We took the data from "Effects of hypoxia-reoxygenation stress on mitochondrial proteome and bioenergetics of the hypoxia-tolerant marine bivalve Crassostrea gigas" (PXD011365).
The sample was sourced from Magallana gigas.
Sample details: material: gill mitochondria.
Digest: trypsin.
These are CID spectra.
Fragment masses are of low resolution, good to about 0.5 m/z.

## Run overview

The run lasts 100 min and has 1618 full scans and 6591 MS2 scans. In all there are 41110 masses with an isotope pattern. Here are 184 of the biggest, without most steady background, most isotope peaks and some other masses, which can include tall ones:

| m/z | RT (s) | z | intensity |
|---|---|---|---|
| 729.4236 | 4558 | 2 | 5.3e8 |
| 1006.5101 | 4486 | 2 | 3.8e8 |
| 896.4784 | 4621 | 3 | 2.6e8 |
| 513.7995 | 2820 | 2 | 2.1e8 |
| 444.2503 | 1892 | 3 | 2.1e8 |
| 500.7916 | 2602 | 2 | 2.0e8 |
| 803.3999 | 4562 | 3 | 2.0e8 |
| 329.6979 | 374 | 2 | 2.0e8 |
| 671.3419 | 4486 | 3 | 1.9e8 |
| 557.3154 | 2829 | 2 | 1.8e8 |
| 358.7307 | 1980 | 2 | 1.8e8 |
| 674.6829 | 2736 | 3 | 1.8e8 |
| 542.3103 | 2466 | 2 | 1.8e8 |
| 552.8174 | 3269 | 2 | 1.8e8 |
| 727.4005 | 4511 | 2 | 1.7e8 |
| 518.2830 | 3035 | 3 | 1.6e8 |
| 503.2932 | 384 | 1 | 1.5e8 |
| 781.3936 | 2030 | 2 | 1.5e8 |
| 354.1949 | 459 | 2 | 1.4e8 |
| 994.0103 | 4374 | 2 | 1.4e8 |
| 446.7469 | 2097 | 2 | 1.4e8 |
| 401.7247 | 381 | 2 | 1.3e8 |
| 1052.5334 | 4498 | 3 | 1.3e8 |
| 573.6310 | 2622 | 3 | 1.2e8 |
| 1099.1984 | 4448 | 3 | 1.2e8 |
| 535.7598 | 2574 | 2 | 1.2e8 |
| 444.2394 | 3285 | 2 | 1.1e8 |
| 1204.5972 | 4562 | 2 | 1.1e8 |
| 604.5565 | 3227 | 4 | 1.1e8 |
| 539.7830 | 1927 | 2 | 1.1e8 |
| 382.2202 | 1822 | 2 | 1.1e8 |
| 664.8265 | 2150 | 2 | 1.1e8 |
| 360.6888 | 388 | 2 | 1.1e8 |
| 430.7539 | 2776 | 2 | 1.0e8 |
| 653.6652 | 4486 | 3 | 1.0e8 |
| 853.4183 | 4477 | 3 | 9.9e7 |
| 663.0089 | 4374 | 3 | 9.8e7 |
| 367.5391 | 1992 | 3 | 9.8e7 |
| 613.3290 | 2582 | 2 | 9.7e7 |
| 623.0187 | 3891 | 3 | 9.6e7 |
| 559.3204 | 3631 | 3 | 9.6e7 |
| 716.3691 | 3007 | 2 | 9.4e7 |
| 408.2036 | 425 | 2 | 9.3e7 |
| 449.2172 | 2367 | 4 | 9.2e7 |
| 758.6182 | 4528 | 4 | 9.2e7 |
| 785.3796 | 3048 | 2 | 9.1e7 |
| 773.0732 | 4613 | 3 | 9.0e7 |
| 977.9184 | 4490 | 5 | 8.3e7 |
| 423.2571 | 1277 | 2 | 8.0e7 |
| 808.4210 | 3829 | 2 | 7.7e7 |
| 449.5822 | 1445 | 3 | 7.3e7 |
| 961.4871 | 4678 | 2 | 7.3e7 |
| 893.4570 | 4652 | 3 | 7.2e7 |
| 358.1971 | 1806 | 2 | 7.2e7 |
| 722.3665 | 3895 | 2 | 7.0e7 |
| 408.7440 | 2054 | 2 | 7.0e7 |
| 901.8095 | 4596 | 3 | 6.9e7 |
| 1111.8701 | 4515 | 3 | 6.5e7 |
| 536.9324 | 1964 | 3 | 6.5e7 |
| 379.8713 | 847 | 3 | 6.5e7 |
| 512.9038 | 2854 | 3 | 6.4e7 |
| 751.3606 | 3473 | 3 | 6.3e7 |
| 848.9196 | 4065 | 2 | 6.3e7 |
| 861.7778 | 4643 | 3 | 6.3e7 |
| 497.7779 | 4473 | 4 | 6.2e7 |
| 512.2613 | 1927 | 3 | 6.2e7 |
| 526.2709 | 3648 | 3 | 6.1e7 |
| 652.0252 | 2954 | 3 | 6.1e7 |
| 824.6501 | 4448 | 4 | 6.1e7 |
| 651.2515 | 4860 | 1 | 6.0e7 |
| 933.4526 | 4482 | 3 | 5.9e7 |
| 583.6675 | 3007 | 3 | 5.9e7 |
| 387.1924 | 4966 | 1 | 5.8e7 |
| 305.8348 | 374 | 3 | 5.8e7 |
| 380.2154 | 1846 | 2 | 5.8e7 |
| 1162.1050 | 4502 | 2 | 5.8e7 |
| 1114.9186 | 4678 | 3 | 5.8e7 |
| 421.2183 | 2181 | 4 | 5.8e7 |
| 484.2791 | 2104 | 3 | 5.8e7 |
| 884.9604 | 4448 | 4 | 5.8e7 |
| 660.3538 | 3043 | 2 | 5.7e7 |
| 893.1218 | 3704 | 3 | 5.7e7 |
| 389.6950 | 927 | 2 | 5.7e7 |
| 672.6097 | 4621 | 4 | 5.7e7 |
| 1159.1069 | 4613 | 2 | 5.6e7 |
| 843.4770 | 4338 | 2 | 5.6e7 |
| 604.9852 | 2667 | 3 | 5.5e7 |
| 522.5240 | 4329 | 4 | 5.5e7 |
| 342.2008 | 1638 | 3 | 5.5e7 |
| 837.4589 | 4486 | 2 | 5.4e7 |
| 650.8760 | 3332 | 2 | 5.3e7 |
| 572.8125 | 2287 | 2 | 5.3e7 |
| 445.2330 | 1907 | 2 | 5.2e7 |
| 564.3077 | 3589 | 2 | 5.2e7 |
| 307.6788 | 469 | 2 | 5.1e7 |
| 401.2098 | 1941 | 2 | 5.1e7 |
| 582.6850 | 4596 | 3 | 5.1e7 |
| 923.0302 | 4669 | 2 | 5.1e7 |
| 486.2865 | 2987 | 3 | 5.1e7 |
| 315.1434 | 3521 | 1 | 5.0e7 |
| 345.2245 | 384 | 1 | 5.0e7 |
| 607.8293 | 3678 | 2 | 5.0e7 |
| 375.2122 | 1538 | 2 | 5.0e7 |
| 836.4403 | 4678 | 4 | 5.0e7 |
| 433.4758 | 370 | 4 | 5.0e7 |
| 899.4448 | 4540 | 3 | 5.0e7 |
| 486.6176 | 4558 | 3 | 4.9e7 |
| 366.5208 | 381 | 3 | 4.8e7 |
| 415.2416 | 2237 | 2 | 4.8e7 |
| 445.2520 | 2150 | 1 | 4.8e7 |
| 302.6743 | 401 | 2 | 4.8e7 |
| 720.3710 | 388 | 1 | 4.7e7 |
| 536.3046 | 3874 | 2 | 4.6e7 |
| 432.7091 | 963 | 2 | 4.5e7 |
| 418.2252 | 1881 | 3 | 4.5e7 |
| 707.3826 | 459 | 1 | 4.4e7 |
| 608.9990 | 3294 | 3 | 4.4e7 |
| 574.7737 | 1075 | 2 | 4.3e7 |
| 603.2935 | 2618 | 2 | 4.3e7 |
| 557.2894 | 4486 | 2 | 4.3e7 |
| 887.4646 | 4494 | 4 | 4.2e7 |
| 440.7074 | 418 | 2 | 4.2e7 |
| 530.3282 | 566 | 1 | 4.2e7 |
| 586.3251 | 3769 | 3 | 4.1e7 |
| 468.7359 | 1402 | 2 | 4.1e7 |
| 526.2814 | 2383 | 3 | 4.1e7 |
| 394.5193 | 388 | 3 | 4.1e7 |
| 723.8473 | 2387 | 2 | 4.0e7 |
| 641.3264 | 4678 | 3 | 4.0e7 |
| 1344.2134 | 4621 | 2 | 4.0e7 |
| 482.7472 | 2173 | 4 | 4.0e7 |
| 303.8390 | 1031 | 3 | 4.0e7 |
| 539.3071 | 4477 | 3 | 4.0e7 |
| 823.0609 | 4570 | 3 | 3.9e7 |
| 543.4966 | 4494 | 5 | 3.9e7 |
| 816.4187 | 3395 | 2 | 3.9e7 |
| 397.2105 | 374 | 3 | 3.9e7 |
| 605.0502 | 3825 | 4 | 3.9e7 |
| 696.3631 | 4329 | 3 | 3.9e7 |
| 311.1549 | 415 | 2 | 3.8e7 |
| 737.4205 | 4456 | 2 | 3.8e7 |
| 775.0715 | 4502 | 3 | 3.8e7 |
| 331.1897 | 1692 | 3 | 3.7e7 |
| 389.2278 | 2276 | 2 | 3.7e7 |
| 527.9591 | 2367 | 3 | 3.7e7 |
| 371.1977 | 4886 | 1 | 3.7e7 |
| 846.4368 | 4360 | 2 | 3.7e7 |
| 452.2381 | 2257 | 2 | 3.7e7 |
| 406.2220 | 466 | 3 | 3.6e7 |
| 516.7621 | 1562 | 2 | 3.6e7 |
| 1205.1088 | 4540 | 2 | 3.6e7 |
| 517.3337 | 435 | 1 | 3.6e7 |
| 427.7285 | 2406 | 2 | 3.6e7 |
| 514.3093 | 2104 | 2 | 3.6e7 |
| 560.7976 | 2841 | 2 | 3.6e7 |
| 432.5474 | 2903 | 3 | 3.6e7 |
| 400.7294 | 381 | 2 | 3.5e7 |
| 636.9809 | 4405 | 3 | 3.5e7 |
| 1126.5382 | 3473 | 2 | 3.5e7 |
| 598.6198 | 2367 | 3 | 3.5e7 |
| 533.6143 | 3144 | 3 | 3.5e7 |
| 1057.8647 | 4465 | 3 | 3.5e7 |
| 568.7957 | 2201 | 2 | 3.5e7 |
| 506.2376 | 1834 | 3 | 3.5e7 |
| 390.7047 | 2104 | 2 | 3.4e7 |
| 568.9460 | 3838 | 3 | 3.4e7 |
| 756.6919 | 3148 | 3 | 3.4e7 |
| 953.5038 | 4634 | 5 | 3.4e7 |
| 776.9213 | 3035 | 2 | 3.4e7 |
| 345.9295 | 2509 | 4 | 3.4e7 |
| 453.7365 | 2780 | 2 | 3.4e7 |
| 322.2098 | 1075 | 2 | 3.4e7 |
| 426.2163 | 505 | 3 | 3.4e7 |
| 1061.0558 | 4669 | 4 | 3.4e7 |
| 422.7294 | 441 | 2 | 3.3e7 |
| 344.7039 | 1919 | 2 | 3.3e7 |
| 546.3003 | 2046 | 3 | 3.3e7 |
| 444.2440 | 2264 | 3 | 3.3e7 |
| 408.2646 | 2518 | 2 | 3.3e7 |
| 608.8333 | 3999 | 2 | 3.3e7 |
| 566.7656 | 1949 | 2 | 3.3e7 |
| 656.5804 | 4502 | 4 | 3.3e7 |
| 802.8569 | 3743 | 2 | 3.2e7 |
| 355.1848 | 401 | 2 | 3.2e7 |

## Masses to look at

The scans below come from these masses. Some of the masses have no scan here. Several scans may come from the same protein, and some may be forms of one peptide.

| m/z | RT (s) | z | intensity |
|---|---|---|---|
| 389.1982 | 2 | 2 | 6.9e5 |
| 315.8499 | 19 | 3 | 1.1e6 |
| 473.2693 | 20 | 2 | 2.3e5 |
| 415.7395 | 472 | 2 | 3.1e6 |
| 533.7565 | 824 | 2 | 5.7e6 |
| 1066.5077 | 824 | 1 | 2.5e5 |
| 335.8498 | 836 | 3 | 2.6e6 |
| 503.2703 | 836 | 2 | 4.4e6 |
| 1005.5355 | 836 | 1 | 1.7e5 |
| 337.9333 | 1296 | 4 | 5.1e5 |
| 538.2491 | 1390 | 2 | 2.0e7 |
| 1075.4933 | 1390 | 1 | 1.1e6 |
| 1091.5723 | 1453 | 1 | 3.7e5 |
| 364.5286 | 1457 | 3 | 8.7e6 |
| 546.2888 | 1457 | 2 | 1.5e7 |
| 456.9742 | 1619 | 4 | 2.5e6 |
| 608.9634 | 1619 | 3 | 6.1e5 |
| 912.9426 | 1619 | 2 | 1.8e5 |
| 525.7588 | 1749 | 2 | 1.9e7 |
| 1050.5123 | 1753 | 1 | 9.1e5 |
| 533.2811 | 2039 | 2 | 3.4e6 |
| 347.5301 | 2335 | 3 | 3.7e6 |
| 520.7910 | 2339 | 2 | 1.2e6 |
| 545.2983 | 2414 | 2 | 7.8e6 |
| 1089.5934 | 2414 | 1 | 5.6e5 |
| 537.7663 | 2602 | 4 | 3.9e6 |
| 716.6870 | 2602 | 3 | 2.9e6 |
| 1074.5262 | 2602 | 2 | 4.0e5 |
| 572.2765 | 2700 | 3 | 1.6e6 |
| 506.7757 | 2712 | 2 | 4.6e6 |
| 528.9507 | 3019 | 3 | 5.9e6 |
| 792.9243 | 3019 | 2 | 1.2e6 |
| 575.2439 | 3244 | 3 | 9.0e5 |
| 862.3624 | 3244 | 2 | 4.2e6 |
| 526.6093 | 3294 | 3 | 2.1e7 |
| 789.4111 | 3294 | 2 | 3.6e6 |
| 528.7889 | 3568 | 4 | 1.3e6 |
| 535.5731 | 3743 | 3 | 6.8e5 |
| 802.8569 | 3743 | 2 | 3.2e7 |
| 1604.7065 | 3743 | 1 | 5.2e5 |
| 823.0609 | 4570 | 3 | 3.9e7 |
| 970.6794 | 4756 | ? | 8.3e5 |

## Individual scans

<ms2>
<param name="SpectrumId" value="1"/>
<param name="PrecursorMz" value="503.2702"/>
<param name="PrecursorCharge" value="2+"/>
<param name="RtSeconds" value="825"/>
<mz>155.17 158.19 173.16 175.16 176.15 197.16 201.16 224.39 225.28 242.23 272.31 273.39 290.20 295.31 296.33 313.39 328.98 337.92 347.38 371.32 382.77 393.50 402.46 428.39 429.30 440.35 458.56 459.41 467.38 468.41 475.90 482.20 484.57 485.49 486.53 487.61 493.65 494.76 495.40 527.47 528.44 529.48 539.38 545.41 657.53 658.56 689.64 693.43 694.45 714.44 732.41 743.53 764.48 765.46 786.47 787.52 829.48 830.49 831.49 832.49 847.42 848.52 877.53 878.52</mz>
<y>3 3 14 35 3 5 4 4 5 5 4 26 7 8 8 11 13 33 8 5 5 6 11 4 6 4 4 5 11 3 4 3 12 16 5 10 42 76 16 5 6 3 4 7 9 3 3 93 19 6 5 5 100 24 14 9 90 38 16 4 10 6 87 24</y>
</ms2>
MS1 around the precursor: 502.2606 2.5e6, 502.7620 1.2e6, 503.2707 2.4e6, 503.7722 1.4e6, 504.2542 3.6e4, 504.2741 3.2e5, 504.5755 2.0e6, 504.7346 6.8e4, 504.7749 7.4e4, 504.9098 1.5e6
Rank 1: KLAPEYER (99%)
What each peak is: 764.48 [y6], 693.43 [y5], 877.53 [y7], 494.76 [p-H2O 2+], 175.16 [y1], 878.52 [y7 isotope], 765.46 [y6 isotope], 694.45 [y5 isotope], 313.39 [b3], 467.38 [y3], 347.38 [y5 2+], 296.33 [b3-NH3], 295.31 [b3-H2O], 382.77 [y6 2+], 225.28 [b2-NH3], 242.23 [b2], 224.39 [b2-H2O], 539.38 [b5], 158.19 [y1-NH3], 468.41 [y3 isotope]

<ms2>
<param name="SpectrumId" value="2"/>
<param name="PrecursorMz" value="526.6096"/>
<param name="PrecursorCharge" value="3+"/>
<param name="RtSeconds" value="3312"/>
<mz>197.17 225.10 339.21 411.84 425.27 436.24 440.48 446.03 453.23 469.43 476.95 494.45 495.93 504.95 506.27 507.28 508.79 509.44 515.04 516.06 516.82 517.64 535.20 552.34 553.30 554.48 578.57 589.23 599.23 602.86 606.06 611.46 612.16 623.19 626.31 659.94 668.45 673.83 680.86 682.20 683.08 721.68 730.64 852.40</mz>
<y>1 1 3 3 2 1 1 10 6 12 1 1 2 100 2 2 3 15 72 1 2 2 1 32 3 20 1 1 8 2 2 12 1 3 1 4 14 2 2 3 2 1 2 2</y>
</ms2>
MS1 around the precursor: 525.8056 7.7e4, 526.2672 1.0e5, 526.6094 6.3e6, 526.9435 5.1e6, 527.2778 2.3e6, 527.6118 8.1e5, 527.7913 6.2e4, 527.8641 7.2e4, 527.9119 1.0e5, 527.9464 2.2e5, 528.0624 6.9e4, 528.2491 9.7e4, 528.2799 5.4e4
Rank 1: ELNNVADAEKFLSK (99%)
What each peak is: 504.95 [y9 2+], 552.34 [b5-H2O], 554.48 [y10 2+], 668.45 [y12 2+], 611.46 [y11 2+], 469.43 [y8 2+], 446.03 [y12 3+], 453.23 [b4-H2O], 339.21 [b3-H2O], 623.19 [b6-H2O], 411.84 [y7 2+], 495.93 [y9-H2O 2+]

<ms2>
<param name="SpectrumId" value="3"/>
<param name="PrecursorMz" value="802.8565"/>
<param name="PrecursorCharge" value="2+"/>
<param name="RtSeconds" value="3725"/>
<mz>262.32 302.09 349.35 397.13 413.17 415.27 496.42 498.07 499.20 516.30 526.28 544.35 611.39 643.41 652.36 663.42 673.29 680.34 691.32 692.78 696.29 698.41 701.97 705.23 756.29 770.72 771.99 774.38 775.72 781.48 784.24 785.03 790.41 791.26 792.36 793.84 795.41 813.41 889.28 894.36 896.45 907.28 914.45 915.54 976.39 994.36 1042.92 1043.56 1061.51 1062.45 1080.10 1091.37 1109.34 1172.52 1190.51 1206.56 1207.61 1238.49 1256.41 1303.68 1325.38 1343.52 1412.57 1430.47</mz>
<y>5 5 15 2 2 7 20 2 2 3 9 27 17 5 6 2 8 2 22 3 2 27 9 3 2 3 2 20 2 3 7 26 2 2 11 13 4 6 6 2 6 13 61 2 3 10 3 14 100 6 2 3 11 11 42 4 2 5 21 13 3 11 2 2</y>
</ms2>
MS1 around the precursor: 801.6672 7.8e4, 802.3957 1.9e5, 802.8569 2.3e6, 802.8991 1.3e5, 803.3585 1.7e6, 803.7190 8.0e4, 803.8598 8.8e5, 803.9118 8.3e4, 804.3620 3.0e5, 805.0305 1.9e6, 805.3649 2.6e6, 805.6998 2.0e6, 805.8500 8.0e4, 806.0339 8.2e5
Rank 1: SDVLEFTDSDFSSR (99%)
What each peak is: 1061.51 [y9], 914.45 [y8], 1190.51 [y10], 698.41 [y6], 544.35 [b5], 691.32 [b6], 1256.41 [b11], 774.38 [b7-H2O], 496.42 [y4], 611.39 [y5], 349.35 [y3], 1043.56 [y9-H2O], 793.84 [p-H2O 2+], 1303.68 [y11], 907.28 [b8], 1343.52 [b12], 1109.34 [b10], 792.36 [b7], 1172.52 [y10-H2O], 994.36 [b9], 526.28 [b5-H2O], 701.97 [y12 2+], 673.29 [b6-H2O], 415.27 [b4], 889.28 [b8-H2O], 896.45 [y8-H2O], 1062.45 [y9 isotope], 813.41 [y7], 652.36 [y11 2+], 1238.49 [b11-H2O], 302.09 [b3], 262.32 [y2], 795.41 [y7-H2O], 976.39 [b9-H2O], 1091.37 [b10-H2O], 516.30 [a5], 663.42 [a6], 1430.47 [b13], 915.54 [y8 isotope], 1412.57 [b13-H2O], 680.34 [y6-H2O]

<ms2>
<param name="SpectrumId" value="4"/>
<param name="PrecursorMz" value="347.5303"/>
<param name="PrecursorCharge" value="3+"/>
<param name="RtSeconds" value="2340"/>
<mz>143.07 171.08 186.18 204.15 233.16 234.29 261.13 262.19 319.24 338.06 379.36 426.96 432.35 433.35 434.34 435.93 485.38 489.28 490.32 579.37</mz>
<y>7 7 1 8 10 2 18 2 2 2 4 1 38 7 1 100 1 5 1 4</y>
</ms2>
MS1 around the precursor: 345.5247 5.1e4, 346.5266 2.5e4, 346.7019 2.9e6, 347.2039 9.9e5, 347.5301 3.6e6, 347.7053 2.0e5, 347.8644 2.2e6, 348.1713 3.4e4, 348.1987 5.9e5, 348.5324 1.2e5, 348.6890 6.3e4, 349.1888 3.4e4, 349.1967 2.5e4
Rank 1: AVLDKYGFK (90%)
What each peak is: 435.93 [y7 2+], 171.08 [b2], 143.07 [a2], 379.36 [y6 2+]

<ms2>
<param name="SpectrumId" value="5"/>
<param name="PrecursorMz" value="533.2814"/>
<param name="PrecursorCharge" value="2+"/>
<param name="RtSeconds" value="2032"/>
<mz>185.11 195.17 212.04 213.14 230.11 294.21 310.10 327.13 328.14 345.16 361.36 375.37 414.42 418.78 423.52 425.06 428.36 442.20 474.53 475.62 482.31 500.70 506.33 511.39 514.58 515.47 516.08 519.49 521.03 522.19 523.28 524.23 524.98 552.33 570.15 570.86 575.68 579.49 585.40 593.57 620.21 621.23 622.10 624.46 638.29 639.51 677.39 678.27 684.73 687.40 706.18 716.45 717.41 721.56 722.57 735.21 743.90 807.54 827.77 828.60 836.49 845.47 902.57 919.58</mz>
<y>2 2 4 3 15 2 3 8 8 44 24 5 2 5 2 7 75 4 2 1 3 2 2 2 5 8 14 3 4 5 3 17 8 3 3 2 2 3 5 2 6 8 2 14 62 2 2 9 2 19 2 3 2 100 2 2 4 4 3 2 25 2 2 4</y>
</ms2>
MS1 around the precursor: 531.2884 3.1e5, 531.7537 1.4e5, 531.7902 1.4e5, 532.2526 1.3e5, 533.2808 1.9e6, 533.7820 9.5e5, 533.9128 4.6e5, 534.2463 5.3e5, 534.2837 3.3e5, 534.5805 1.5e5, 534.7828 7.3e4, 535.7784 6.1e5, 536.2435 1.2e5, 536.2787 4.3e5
Rank 1: DNDPPVPLAK (99%)
What each peak is: 721.56 [y7], 428.36 [y4], 638.29 [b6], 345.16 [b3], 836.49 [y8], 361.36 [y7 2+], 524.23 [p-H2O 2+], 230.11 [b2], 624.46 [y6], 327.13 [b3-H2O], 621.23 [b6-NH3], 418.78 [y8 2+], 522.19 [b5-NH3], 919.58 [b9], 442.20 [b4], 212.04 [b2-H2O], 722.57 [y7 isotope], 622.10 [b6-NH3 isotope]

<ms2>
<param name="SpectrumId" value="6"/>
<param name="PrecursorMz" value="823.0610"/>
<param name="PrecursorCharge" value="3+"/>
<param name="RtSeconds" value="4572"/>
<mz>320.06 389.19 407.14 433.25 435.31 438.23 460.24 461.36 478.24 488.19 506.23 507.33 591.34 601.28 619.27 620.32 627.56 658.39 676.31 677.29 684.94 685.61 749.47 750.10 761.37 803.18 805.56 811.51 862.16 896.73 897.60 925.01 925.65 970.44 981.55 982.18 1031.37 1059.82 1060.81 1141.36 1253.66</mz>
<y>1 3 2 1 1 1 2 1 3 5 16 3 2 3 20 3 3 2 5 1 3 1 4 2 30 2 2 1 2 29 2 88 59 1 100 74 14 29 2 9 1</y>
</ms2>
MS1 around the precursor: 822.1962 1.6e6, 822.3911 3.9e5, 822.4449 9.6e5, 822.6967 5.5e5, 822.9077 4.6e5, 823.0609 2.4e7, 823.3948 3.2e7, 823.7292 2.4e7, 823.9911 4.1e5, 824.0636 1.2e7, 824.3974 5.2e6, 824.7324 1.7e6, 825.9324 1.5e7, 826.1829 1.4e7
Rank 1: ADYGVIGFFEDGESELSKTFQK (90%)
What each peak is: 981.55 [y17 2+], 925.01 [y16 2+], 761.37 [y20 3+], 896.73 [y15 2+], 1059.82 [y19 2+], 619.27 [b6], 506.23 [b5], 1031.37 [y18 2+], 1141.36 [y20 2+], 488.19 [b5-H2O], 676.31 [b7], 749.47 [y13 2+], 620.32 [b6 isotope], 601.28 [b6-H2O], 478.24 [a5], 507.33 [b5 isotope], 684.94 [y12 2+], 389.19 [b4-H2O], 407.14 [b4], 677.29 [b7 isotope]

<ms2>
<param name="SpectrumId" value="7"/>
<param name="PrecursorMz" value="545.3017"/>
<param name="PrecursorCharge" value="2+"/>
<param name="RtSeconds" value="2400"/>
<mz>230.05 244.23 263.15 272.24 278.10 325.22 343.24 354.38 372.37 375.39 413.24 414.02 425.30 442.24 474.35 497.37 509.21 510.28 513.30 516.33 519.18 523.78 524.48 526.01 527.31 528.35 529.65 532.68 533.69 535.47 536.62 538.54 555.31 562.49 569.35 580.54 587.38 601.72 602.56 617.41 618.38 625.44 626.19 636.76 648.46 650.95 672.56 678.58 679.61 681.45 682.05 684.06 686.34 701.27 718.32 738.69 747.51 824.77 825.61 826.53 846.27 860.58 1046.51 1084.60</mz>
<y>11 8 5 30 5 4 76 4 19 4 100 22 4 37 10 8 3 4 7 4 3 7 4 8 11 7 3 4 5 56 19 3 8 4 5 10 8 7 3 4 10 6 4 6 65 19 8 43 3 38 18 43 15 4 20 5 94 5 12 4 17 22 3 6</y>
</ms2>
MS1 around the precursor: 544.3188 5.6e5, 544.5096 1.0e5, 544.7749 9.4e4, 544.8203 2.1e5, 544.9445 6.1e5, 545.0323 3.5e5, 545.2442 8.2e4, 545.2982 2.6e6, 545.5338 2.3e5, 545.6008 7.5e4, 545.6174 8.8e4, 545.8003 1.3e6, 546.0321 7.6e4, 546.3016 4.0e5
Rank 1: NDIVLYQPK (99%)
What each peak is: 747.51 [y6], 343.24 [b3], 648.46 [y5], 535.47 [y4], 442.24 [b4], 860.58 [y7], 718.32 [b6], 372.37 [y3], 846.27 [b7], 230.05 [b2], 527.31 [a5], 244.23 [y2], 555.31 [b5], 425.30 [b4-NH3], 354.38 [y3-H2O], 325.22 [b3-H2O], 701.27 [b6-NH3]

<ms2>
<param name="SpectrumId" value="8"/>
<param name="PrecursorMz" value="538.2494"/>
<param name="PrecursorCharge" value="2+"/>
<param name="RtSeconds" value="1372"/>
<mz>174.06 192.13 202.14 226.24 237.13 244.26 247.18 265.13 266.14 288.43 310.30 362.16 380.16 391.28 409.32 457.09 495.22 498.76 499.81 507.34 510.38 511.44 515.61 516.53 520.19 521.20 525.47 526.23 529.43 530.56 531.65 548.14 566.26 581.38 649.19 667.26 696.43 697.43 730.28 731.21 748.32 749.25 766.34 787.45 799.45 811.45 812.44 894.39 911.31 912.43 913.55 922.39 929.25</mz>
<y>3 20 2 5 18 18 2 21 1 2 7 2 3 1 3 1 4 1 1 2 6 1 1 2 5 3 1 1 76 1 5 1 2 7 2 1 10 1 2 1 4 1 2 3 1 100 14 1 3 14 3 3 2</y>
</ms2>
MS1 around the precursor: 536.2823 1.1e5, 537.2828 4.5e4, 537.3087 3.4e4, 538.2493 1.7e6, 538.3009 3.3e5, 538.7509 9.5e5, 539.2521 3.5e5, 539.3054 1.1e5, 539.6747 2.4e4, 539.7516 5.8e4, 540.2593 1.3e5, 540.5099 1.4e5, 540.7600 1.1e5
Rank 1: YTDDATVYK (99%)
What each peak is: 811.45 [y7], 529.43 [p-H2O 2+], 265.13 [b2], 237.13 [a2], 812.44 [y7 isotope], 912.43 [y8], 696.43 [y6], 310.30 [y2], 581.38 [y5], 510.38 [y4], 748.32 [b7-H2O], 495.22 [b4], 409.32 [y3], 911.31 [b8-H2O], 380.16 [b3], 913.55 [y8 isotope], 566.26 [b5], 766.34 [b7], 511.44 [y4 isotope], 749.25 [b7-H2O isotope], 697.43 [y6 isotope]

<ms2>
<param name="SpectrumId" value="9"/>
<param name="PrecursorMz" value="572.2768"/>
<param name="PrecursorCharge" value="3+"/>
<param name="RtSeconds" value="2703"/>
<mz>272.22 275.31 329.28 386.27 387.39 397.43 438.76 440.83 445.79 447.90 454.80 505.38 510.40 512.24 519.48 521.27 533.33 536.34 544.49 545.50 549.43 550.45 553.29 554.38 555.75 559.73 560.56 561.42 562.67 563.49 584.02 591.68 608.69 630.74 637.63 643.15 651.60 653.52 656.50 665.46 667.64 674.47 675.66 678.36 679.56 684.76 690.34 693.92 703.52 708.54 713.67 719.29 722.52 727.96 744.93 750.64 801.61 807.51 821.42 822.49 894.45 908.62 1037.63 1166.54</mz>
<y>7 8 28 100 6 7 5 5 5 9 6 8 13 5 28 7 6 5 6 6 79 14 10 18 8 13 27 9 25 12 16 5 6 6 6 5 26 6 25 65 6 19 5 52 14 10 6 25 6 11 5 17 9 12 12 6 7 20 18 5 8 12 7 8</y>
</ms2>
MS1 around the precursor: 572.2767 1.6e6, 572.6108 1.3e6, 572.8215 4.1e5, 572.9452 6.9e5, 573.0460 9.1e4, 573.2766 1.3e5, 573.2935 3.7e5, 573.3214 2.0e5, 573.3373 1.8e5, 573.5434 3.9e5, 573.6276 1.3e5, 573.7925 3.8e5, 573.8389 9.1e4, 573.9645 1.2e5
Rank 1: IFRAGEFSEEYGGPR (99%)
What each peak is: 386.27 [y4], 549.43 [y5], 665.46 [b11 2+], 678.36 [y6], 519.48 [b9 2+], 329.28 [y3], 693.92 [b12 2+], 656.50 [b6-H2O or b11-H2O 2+], 807.51 [y7], 674.47 [b6], 821.42 [b7], 584.02 [b10 2+], 550.45 [y5 isotope], 510.40 [b9-H2O 2+], 727.96 [y13 2+], 908.62 [b8], 447.90 [y8 2+], 722.52 [b13 2+], 1166.54 [b10], 894.45 [y8], 275.31 [y5 2+], 521.27 [y9 2+], 272.22 [y2], 1037.63 [b9], 801.61 [y14 2+], 454.80 [b8 2+], 387.39 [y4 isotope], 675.66 [b6 isotope], 822.49 [b7 isotope]

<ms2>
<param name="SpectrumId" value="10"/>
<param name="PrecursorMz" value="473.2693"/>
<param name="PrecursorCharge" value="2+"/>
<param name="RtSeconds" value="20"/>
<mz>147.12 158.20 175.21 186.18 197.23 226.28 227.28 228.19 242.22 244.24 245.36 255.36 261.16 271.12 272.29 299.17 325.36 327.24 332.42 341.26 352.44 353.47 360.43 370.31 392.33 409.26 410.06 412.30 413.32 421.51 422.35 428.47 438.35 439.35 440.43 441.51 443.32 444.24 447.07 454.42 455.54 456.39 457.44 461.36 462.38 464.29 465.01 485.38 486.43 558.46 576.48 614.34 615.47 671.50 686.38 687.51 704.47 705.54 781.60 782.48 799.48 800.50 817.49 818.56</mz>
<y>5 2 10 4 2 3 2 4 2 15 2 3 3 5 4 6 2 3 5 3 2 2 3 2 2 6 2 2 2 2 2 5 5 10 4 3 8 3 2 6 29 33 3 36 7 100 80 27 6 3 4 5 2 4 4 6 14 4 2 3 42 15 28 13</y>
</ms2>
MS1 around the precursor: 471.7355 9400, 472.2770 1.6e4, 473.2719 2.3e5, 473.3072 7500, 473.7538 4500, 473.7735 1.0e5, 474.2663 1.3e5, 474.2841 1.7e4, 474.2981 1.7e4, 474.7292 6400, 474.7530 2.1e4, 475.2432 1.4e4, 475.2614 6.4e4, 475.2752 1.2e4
Rank 1: KIQDEGKK (99%)
What each peak is: 464.29 [p-H2O 2+], 799.48 [b7], 461.36 [y4], 817.49 [y7], 485.38 [b4], 704.47 [y6], 818.56 [y7 isotope], 443.32 [y4-H2O], 462.38 [y4 isotope], 486.43 [b4 isotope], 332.42 [y3], 147.12 [y1], 614.34 [b5], 671.50 [b6], 686.38 [y6-H2O], 705.54 [y6 isotope], 782.48 [b7-NH3], 370.31 [b3], 242.22 [b2], 615.47 [b5 isotope]

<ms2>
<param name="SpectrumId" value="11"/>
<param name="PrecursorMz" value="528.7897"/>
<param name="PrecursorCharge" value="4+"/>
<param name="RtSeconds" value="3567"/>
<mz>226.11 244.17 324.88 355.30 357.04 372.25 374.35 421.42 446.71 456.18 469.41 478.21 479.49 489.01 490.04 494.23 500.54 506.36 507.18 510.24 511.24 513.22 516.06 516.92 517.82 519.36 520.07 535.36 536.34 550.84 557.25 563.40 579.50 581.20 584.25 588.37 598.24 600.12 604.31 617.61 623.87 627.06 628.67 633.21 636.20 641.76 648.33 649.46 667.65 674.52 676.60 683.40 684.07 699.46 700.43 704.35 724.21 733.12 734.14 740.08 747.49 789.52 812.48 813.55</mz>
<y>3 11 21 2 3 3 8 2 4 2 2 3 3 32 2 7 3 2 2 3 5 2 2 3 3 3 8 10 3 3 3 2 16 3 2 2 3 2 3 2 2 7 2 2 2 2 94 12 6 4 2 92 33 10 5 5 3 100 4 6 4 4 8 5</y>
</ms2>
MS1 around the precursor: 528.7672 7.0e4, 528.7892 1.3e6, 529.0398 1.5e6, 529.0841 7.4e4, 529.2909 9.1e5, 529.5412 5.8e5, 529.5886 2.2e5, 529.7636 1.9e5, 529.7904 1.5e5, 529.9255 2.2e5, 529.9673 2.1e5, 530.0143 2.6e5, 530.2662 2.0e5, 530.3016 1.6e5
Rank 1: AVLDKYGFKN[Deamidated]DIVLYQPK (45%)
What each peak is: 733.12 [b13 2+], 648.33 [y5], 683.40 [y11 2+ or b12 2+], 489.01 [b13 3+], 324.88 [y5 2+], 649.46 [y5 isotope], 244.17 [y2], 535.36 [y4], 789.52 [b14 2+], 372.25 [y3], 536.34 [y4 isotope]

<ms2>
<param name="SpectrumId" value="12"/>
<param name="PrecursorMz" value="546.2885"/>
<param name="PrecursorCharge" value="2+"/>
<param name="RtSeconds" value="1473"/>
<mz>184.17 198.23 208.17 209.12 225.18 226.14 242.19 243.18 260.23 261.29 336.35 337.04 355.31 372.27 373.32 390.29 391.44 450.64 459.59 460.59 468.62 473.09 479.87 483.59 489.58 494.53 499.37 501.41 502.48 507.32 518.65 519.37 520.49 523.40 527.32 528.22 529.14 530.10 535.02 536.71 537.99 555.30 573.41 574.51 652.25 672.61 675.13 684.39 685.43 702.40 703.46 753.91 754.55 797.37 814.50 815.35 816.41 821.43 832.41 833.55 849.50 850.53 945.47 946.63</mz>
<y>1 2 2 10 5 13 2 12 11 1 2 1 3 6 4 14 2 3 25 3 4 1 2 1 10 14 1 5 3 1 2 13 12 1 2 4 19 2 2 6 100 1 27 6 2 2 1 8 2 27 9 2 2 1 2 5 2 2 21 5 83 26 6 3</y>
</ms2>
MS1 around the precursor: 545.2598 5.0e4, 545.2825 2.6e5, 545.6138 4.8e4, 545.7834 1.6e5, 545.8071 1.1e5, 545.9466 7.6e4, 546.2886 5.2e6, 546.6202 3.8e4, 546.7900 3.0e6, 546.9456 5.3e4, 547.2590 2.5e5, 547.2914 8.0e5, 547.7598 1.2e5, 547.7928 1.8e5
Rank 1: NKFEPSELK (99%)
What each peak is: 849.50 [y7], 573.41 [y5], 702.40 [y6], 850.53 [y7 isotope], 832.41 [b7], 390.29 [b3], 519.37 [b4], 226.14 [b2-NH3], 243.18 [b2], 260.23 [y2], 489.58 [y8 2+], 684.39 [y6-H2O], 574.51 [y5 isotope], 945.47 [b8], 501.41 [b4-H2O], 833.55 [b7 isotope], 815.35 [b7-NH3], 225.18 [b2-H2O], 946.63 [b8 isotope], 816.41 [b7-NH3 isotope], 814.50 [b7-H2O], 391.44 [b3 isotope]

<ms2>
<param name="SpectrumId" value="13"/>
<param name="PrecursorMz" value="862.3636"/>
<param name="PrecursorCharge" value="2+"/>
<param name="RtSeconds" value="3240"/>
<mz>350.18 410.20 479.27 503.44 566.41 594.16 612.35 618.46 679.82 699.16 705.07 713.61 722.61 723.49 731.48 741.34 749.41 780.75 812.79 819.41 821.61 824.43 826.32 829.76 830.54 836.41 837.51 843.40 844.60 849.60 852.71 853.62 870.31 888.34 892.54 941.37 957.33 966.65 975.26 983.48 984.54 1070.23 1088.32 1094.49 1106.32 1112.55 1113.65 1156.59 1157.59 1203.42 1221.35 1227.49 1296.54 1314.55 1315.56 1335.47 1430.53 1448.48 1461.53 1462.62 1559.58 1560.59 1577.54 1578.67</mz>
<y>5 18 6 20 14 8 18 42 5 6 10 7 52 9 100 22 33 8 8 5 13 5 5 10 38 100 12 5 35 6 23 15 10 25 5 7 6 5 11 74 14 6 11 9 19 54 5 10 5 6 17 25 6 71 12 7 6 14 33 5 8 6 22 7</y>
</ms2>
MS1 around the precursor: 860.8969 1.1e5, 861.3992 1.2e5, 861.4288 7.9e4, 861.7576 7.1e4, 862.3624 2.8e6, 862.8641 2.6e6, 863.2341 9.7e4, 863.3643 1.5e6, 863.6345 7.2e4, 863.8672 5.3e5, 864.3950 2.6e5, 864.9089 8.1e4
Rank 1: YVM[Oxidation]SDEFSMDNLEK (99%)
What each peak is: 731.48 [y12 2+], 836.41 [y7], 983.48 [y8], 1314.55 [y11], 1112.55 [y9], 618.46 [y5], 749.41 [y6], 1461.53 [y12], 888.34 [b7], 1227.49 [y10], 1577.54 [b13], 741.34 [b6], 503.44 [y4], 1106.32 [b9], 410.20 [b3], 612.35 [b5], 1221.35 [b10], 1448.48 [b12], 984.54 [y8 isotope], 837.51 [y7 isotope], 1315.56 [y11 isotope], 975.26 [b8], 1088.32 [b9-H2O], 870.31 [b7-H2O], 1094.49 [y9-H2O], 594.16 [b5-H2O], 780.75 [y13 2+], 1559.58 [b13-H2O], 1578.67 [b13 isotope], 1335.47 [b11], 1430.53 [b12-H2O], 1296.54 [y11-H2O], 1203.42 [b10-H2O], 957.33 [b8-H2O], 479.27 [b4-H2O], 1462.62 [y12 isotope], 1113.65 [y9 isotope], 819.41 [y7-NH3]

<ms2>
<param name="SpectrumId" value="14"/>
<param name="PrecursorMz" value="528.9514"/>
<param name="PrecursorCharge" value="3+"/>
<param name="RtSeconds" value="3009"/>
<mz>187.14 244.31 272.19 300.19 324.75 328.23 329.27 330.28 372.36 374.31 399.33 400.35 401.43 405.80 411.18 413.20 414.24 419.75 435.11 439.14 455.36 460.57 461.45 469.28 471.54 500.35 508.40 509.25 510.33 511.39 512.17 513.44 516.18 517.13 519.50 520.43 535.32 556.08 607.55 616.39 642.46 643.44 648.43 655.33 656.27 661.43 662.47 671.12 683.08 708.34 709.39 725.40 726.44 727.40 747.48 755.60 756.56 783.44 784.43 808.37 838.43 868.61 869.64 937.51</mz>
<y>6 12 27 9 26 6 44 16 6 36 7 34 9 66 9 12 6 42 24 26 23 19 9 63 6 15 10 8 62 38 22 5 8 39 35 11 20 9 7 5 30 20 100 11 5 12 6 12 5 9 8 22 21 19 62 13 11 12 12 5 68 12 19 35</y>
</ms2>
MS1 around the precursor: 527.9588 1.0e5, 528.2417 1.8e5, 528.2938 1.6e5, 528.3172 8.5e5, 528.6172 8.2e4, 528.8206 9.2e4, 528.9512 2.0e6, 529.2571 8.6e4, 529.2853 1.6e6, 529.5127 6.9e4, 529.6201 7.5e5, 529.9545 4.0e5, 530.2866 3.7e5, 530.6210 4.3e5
Against scan 7, the neutral mass is about 495.24 Da heavier. Shared peaks include that scan's y2, y3, y4, y5 and y6. Moved by the same mass: scan 7's b2 to 725.40 (b6 here), b3 to 838.43 (b7 here), b4 to 937.51 (b8 here).
Rank 1: YGFKNDIVLYQPK (99%)
What each peak is: 648.43 [y5], 838.43 [b7], 469.28 [b8 2+], 747.48 [y6], 419.75 [b7 2+], 374.31 [y6 2+], 937.51 [b8], 324.75 [y5 2+], 725.40 [b6], 535.32 [y4], 244.31 [y2], 607.55 [b10 2+], 372.36 [y3], 683.08 [y11 2+]

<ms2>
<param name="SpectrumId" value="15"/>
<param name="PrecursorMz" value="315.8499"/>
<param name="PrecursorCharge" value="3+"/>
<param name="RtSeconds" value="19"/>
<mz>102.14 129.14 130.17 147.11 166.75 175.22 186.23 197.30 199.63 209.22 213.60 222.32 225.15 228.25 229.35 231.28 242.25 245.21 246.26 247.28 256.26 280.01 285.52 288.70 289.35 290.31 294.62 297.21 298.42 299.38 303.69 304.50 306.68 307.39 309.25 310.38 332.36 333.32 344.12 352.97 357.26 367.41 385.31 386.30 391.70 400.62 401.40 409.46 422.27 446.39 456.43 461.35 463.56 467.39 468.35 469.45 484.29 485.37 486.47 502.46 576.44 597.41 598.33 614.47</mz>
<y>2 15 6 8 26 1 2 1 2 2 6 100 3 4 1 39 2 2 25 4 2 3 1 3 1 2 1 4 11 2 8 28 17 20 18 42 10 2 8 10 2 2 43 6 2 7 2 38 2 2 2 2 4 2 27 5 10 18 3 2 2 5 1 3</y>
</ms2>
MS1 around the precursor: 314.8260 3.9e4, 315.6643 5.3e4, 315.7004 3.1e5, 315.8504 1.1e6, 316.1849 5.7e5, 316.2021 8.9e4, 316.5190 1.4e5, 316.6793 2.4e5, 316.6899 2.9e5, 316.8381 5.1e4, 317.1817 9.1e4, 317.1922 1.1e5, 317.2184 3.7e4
Same neutral mass as scan 10, in a different charge state and at about the same time. The peaks in common include scan 10's b2, b4, b5, y1 and y3.
Rank 1: KIQDEGKK (98%)
What each peak is: 222.32 [y4-H2O 2+], 231.28 [y4 2+], 409.46 [y7 2+], 468.35 [b4-NH3], 166.75 [y3 2+], 485.37 [b4], 129.14 [y1-H2O], 332.36 [y3], 352.97 [y6 2+], 147.11 [y1], 469.45 [b4-NH3 isotope], 288.70 [y5 2+], 614.47 [b5], 486.47 [b4 isotope], 242.25 [b2]

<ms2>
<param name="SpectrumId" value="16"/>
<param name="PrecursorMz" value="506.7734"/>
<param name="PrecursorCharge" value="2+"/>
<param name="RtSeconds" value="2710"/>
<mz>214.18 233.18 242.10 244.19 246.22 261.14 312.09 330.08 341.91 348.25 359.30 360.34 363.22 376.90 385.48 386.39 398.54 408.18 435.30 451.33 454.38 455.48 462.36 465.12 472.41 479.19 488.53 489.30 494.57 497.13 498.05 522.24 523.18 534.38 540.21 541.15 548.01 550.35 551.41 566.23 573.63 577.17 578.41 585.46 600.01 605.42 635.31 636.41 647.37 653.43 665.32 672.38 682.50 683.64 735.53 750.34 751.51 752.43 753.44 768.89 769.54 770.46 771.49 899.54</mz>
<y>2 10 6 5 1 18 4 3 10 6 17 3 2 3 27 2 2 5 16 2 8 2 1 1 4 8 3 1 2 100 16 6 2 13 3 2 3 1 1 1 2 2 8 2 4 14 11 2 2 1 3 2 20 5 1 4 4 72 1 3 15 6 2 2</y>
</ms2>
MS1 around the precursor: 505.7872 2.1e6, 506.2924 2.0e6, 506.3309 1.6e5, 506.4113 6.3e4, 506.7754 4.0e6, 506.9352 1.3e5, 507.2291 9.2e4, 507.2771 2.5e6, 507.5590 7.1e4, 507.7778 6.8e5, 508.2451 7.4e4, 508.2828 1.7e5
Rank 1: IFFAVSNSK (99%)
What each peak is: 752.43 [y7], 261.14 [b2], 435.30 [y4], 605.42 [y6], 534.38 [y5], 233.18 [a2], 578.41 [b5], 479.19 [b4], 348.25 [y3], 408.18 [b3], 751.51 [a7], 376.90 [y7 2+], 665.32 [b6], 899.54 [y8], 647.37 [b6-H2O], 753.44 [y7 isotope]

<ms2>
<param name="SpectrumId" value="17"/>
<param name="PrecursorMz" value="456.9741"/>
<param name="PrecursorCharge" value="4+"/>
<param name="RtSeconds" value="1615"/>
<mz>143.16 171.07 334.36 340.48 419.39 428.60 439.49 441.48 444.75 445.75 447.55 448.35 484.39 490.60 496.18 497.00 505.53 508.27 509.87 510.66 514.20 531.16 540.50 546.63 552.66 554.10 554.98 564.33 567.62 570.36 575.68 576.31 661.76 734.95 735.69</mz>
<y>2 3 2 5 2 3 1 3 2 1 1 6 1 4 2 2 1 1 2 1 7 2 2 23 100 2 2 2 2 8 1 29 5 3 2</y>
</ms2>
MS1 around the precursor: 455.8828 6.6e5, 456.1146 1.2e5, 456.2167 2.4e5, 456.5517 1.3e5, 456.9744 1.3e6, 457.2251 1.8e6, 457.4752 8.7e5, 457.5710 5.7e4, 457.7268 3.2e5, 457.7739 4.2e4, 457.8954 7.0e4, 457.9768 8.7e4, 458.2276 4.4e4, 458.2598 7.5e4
Rank 1: VADAM[Oxidation]STDLKFAHTSSK (99%)
What each peak is: 552.66 [y15 3+], 576.31 [y16 3+], 546.63 [y15-H2O 3+ or y15-NH3 3+], 570.36 [y16-H2O 3+ or y16-NH3 3+], 514.20 [y14 3+], 340.48 [y9 3+], 171.07 [b2], 441.48 [y12 3+], 734.95 [y13 2+], 567.62 [y10 2+]

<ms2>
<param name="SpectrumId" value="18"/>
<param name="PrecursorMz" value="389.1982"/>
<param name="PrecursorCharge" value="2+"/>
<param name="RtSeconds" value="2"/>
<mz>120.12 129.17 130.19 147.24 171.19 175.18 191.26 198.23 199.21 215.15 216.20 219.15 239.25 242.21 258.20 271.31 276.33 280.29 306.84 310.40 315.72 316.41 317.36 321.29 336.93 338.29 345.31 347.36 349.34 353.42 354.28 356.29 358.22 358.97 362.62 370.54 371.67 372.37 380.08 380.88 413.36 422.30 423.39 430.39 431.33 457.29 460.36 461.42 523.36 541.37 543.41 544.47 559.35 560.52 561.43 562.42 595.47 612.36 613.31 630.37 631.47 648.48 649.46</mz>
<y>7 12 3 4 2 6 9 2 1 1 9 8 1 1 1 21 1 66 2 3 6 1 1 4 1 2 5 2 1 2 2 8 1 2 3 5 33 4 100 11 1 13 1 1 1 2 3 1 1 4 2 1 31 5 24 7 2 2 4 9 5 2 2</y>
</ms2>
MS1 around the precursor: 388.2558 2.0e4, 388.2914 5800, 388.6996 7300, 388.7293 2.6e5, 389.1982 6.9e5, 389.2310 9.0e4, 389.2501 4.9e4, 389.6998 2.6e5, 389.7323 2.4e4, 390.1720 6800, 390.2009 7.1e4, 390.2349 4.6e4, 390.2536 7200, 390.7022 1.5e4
Rank 1: FAHTSSK (90%)
What each peak is: 380.08 [p-H2O 2+], 280.29 [y5 2+], 559.35 [y5], 271.31 [y5-H2O 2+], 422.30 [y4], 129.17 [y1-H2O], 191.26 [a2], 630.37 [y6], 216.20 [y2-H2O], 219.15 [b2], 356.29 [b3], 315.72 [y6 2+], 560.52 [y5 isotope], 541.37 [y5-H2O], 147.24 [y1], 321.29 [y3], 423.39 [y4 isotope]

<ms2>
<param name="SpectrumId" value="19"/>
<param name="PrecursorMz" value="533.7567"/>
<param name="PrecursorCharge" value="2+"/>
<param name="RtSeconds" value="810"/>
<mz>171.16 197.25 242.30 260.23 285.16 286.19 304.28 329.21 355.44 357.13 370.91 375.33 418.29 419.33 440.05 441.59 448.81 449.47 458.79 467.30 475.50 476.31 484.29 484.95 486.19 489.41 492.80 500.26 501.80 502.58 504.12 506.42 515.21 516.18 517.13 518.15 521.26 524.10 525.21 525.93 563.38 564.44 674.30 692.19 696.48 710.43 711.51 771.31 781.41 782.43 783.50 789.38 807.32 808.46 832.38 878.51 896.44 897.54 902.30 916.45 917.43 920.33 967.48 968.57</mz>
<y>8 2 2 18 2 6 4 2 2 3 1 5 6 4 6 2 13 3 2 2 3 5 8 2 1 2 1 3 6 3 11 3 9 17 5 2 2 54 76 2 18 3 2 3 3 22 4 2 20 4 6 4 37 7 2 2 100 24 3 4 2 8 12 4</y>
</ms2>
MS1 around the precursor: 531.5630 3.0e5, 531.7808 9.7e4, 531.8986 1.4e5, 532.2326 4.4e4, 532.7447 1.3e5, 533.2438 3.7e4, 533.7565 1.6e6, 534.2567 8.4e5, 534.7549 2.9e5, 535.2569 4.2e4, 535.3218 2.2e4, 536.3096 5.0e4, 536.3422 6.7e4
Rank 1: VADAM[Oxidation]STDLK (99%)
What each peak is: 896.44 [y8], 525.21 [p-H2O 2+], 807.32 [b8], 897.54 [y8 isotope], 710.43 [y6], 781.41 [y7], 260.23 [y2], 563.38 [y5], 448.81 [y8 2+], 967.48 [y9], 504.12 [b5], 920.33 [b9], 171.16 [b2], 484.29 [y9 2+], 808.46 [b8 isotope], 286.19 [b3], 476.31 [y4], 375.33 [y3], 968.57 [y9 isotope], 782.43 [y7 isotope], 789.38 [b8-H2O], 711.51 [y6 isotope], 357.13 [b4], 564.44 [y5 isotope], 242.30 [y2-H2O], 329.21 [a4], 878.51 [y8-H2O], 674.30 [b7-H2O]

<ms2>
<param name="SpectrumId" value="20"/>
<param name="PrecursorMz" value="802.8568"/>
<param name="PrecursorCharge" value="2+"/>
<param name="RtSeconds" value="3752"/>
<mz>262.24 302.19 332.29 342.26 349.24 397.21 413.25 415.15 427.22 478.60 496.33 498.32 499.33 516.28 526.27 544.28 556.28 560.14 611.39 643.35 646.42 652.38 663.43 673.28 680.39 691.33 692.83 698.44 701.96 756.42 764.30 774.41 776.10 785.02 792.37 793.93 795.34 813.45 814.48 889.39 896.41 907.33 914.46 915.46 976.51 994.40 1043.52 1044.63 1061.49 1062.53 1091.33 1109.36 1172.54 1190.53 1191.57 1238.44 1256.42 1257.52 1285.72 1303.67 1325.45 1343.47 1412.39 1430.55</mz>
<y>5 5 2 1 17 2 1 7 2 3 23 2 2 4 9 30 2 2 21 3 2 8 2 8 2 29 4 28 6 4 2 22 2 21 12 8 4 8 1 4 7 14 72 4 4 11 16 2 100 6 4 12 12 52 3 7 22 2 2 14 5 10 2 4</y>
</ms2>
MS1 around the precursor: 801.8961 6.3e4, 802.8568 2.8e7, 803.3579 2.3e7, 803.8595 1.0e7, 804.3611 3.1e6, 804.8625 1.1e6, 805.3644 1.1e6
Same precursor as scan 3 and at about the same time. Recurring here: scan 3's y6, y7, y8, y9, y10, y11, y11 2+ and y12 2+.
Rank 1: SDVLEFTDSDFSSR (99%)
What each peak is: 1061.49 [y9], 914.46 [y8], 1190.53 [y10], 544.28 [b5], 691.33 [b6], 698.44 [y6], 496.33 [y4], 1256.42 [b11], 774.41 [b7-H2O], 611.39 [y5], 349.24 [y3], 1043.52 [y9-H2O], 1303.67 [y11], 907.33 [b8], 1109.36 [b10], 1172.54 [y10-H2O], 792.37 [b7], 994.40 [b9], 1343.47 [b12], 526.27 [b5-H2O], 673.28 [b6-H2O], 793.93 [p-H2O 2+], 813.45 [y7], 652.38 [y11 2+], 1238.44 [b11-H2O], 415.15 [b4], 896.41 [y8-H2O], 701.96 [y12 2+], 1062.53 [y9 isotope], 302.19 [b3], 262.24 [y2], 1325.45 [b12-H2O], 795.34 [y7-H2O], 915.46 [y8 isotope], 976.51 [b9-H2O], 889.39 [b8-H2O], 516.28 [a5], 1430.55 [b13], 643.35 [y11-H2O 2+], 1191.57 [y10 isotope], 680.39 [y6-H2O], 1285.72 [y11-H2O], 1044.63 [y9-H2O isotope], 1257.52 [b11 isotope], 397.21 [b4-H2O], 814.48 [y7 isotope]

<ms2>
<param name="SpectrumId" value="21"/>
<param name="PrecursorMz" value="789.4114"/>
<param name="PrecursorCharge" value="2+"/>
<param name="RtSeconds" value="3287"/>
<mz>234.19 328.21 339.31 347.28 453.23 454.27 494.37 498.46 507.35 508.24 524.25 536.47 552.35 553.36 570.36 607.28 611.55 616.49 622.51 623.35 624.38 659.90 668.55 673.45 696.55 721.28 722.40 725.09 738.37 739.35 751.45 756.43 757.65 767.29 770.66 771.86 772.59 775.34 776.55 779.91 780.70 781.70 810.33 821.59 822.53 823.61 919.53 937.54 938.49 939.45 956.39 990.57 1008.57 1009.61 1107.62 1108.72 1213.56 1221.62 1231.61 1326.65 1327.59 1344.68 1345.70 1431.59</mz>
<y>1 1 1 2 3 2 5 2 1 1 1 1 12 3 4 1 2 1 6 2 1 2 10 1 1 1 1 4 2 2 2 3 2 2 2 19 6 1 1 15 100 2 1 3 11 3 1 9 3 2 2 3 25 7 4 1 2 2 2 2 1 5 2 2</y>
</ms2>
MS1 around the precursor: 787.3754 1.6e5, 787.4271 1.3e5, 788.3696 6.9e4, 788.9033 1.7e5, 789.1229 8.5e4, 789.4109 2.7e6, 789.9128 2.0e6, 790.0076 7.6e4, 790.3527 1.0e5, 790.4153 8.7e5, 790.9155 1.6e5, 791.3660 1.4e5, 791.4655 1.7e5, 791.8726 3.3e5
Rank 1: ELNNVADAEKFLSK (99%)
What each peak is: 780.70 [p-H2O 2+], 1008.57 [y9], 552.35 [b5-H2O], 822.53 [y7], 668.55 [y12 2+], 937.54 [y8], 1009.61 [y9 isotope], 622.51 [y5], 494.37 [y4], 1344.68 [b12], 1107.62 [y10], 725.09 [y13 2+], 570.36 [b5], 990.57 [y9-H2O], 756.43 [b7], 823.61 [y7 isotope], 453.23 [b4-H2O], 751.45 [y6], 1231.61 [b11], 611.55 [y11 2+], 1221.62 [y11], 1345.70 [b12 isotope], 347.28 [y3], 234.19 [y2], 1108.72 [y10 isotope]

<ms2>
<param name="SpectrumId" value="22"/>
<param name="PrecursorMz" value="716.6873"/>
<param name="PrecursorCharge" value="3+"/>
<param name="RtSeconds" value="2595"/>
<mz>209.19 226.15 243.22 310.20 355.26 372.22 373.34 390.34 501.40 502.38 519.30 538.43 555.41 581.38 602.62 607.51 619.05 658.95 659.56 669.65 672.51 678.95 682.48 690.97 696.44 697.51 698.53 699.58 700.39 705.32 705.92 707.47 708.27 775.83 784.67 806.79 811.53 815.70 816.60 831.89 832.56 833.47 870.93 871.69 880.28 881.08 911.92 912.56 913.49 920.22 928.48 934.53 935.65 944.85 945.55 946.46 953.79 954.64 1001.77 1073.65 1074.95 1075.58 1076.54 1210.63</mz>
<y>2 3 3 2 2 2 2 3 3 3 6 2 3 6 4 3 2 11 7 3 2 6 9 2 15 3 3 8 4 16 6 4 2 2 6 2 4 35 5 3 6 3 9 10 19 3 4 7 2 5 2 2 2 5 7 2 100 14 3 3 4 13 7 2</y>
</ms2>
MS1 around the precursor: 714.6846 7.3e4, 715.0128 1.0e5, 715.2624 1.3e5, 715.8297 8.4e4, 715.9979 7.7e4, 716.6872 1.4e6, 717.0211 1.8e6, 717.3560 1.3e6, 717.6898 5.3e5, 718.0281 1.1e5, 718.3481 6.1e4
Compared with scan 12, this peptide measures about 1056.48 Da heavier. Recurring here: that scan's b2, b3, b4, b7 and b8.
Rank 1: NKFEPSELKYTDDATVYK (99%)
What each peak is: 953.79 [y16 2+], 815.70 [y14 2+], 880.28 [y15 2+], 696.44 [y6], 1075.58 [y9], 658.95 [y11 2+], 912.56 [y8], 945.55 [b8], 1076.54 [y9 isotope], 519.30 [b4], 784.67 [b13 2+], 832.56 [b7], 581.38 [y5], 920.22 [b16 2+], 811.53 [y7], 602.62 [y10 2+], 697.51 [y6 isotope], 390.34 [b3], 1073.65 [b9], 243.22 [b2], 833.47 [b7 isotope], 502.38 [b4-NH3], 501.40 [b4-H2O], 1001.77 [b17 2+], 669.65 [b11 2+], 226.15 [b2-NH3], 619.05 [b10 2+], 310.20 [y2], 946.46 [b8 isotope], 928.48 [b8-NH3], 913.49 [y8 isotope]

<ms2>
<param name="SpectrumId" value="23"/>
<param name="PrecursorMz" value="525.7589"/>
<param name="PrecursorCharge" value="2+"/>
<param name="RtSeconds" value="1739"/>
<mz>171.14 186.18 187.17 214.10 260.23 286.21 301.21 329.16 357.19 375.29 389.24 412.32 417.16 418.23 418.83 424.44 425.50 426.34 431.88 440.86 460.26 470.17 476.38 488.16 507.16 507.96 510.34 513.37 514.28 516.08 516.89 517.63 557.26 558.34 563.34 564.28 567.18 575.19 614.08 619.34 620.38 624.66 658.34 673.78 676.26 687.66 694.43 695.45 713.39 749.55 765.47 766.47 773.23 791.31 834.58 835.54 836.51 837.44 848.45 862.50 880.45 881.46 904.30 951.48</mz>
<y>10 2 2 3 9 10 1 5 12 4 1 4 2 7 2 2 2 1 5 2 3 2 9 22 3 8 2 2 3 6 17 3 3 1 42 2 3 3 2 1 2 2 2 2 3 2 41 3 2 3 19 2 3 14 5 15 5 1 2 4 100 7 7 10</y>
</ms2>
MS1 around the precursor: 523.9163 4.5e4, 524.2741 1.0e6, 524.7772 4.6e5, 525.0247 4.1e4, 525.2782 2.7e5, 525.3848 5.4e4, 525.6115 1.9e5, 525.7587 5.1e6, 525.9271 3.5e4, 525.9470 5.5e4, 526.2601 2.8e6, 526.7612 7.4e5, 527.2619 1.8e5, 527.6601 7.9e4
Compared with scan 19, this peptide measures about 16.00 Da lighter. The peaks in common include scan 19's b2, b3, b4, y2, y3 and y5. Shifted by that mass: that scan's b5 to 488.16, b8 to 791.31, b9 to 904.30, y6 to 694.43, y7 to 765.47.
Rank 1: VADAMSTDLK (99%)
What each peak is: 880.45 [y8], 563.34 [y5], 694.43 [y6], 488.16 [b5], 765.47 [y7], 516.89 [p-H2O 2+], 791.31 [b8], 357.19 [b4], 171.14 [b2], 286.21 [b3], 951.48 [y9], 260.23 [y2], 476.38 [y4 or y9 2+], 881.46 [y8 isotope], 904.30 [b9], 329.16 [a4], 375.29 [y3], 862.50 [y8-H2O], 695.45 [y6 isotope], 575.19 [b6], 460.26 [a5], 676.26 [b7], 557.26 [b6-H2O], 564.28 [y5 isotope], 766.47 [y7 isotope]

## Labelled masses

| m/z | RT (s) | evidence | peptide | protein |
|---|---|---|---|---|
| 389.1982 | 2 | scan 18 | FAHTSSK | Protein disulfide-isomerase (A0A8W8I1E8) |
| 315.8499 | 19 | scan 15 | KIQDEGKK | Protein disulfide-isomerase (A0A8W8I1E8) |
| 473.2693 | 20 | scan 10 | KIQDEGKK | Protein disulfide-isomerase (A0A8W8I1E8) |
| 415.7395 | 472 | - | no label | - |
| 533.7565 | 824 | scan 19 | VADAM[Oxidation]STDLK | Protein disulfide-isomerase (A0A8W8I1E8) |
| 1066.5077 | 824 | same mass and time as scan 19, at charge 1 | VADAM[Oxidation]STDLK | Protein disulfide-isomerase (A0A8W8I1E8) |
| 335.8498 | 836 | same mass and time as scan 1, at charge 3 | KLAPEYER | Protein disulfide-isomerase (A0A8W8I1E8) |
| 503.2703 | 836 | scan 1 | KLAPEYER | Protein disulfide-isomerase (A0A8W8I1E8) |
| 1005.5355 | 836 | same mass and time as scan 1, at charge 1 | KLAPEYER | Protein disulfide-isomerase (A0A8W8I1E8) |
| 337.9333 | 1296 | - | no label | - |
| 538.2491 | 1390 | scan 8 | YTDDATVYK | Protein disulfide-isomerase (A0A8W8I1E8) |
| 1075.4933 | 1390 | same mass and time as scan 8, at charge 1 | YTDDATVYK | Protein disulfide-isomerase (A0A8W8I1E8) |
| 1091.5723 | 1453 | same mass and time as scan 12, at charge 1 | NKFEPSELK | Protein disulfide-isomerase (A0A8W8I1E8) |
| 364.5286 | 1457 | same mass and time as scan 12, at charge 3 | NKFEPSELK | Protein disulfide-isomerase (A0A8W8I1E8) |
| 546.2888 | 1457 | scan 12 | NKFEPSELK | Protein disulfide-isomerase (A0A8W8I1E8) |
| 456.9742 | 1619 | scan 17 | VADAM[Oxidation]STDLKFAHTSSK | Protein disulfide-isomerase (A0A8W8I1E8) |
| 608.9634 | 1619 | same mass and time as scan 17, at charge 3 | VADAM[Oxidation]STDLKFAHTSSK | Protein disulfide-isomerase (A0A8W8I1E8) |
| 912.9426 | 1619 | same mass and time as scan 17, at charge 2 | VADAM[Oxidation]STDLKFAHTSSK | Protein disulfide-isomerase (A0A8W8I1E8) |
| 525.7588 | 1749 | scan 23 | VADAMSTDLK | Protein disulfide-isomerase (A0A8W8I1E8) |
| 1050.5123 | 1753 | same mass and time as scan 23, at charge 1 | VADAMSTDLK | Protein disulfide-isomerase (A0A8W8I1E8) |
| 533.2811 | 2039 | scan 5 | DNDPPVPLAK | Protein disulfide-isomerase (A0A8W8I1E8) |
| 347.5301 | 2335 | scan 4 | AVLDKYGFK | Protein disulfide-isomerase (A0A8W8I1E8) |
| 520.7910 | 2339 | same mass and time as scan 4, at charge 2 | AVLDKYGFK | Protein disulfide-isomerase (A0A8W8I1E8) |
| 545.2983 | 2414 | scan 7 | NDIVLYQPK | Protein disulfide-isomerase (A0A8W8I1E8) |
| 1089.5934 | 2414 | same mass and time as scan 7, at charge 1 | NDIVLYQPK | Protein disulfide-isomerase (A0A8W8I1E8) |
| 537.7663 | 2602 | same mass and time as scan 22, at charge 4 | NKFEPSELKYTDDATVYK | Protein disulfide-isomerase (A0A8W8I1E8) |
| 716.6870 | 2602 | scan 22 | NKFEPSELKYTDDATVYK | Protein disulfide-isomerase (A0A8W8I1E8) |
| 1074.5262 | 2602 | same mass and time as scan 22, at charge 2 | NKFEPSELKYTDDATVYK | Protein disulfide-isomerase (A0A8W8I1E8) |
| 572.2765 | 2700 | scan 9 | IFRAGEFSEEYGGPR | Protein disulfide-isomerase (A0A8W8I1E8) |
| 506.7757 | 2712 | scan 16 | IFFAVSNSK | Protein disulfide-isomerase (A0A8W8I1E8) |
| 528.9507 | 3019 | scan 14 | YGFKNDIVLYQPK | Protein disulfide-isomerase (A0A8W8I1E8) |
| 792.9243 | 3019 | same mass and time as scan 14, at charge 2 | YGFKNDIVLYQPK | Protein disulfide-isomerase (A0A8W8I1E8) |
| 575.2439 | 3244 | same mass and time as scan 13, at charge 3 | YVM[Oxidation]SDEFSMDNLEK | Protein disulfide-isomerase (A0A8W8I1E8) |
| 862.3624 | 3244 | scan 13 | YVM[Oxidation]SDEFSMDNLEK | Protein disulfide-isomerase (A0A8W8I1E8) |
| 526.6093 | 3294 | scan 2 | ELNNVADAEKFLSK | Protein disulfide-isomerase (A0A8W8I1E8) |
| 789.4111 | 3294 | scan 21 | ELNNVADAEKFLSK | Protein disulfide-isomerase (A0A8W8I1E8) |
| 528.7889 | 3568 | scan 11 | AVLDKYGFKN[Deamidated]DIVLYQPK (only a guess) | Protein disulfide-isomerase (A0A8W8I1E8), if the peptide is right |
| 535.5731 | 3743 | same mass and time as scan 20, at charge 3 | SDVLEFTDSDFSSR | Protein disulfide-isomerase (A0A8W8I1E8) |
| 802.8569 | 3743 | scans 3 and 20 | SDVLEFTDSDFSSR | Protein disulfide-isomerase (A0A8W8I1E8) |
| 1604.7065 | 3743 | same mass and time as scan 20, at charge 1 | SDVLEFTDSDFSSR | Protein disulfide-isomerase (A0A8W8I1E8) |
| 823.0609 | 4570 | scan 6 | ADYGVIGFFEDGESELSKTFQK | Protein disulfide-isomerase (A0A8W8I1E8) |
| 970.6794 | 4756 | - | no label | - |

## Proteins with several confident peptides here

- Scans 1, 2, 3, 4, 5, 6, 7, 8, 9, 10, 12, 13, 14, 15, 16, 17, 18, 19, 20, 21, 22 and 23: 18 peptides of Protein disulfide-isomerase (A0A8W8I1E8, Magallana gigas). These scans cover residues 17-30, 51-58, 65-74, 97-111, 130-200, 204-221, 278-294 and 325-338 of its 492 residues. Scan 11 may belong here too.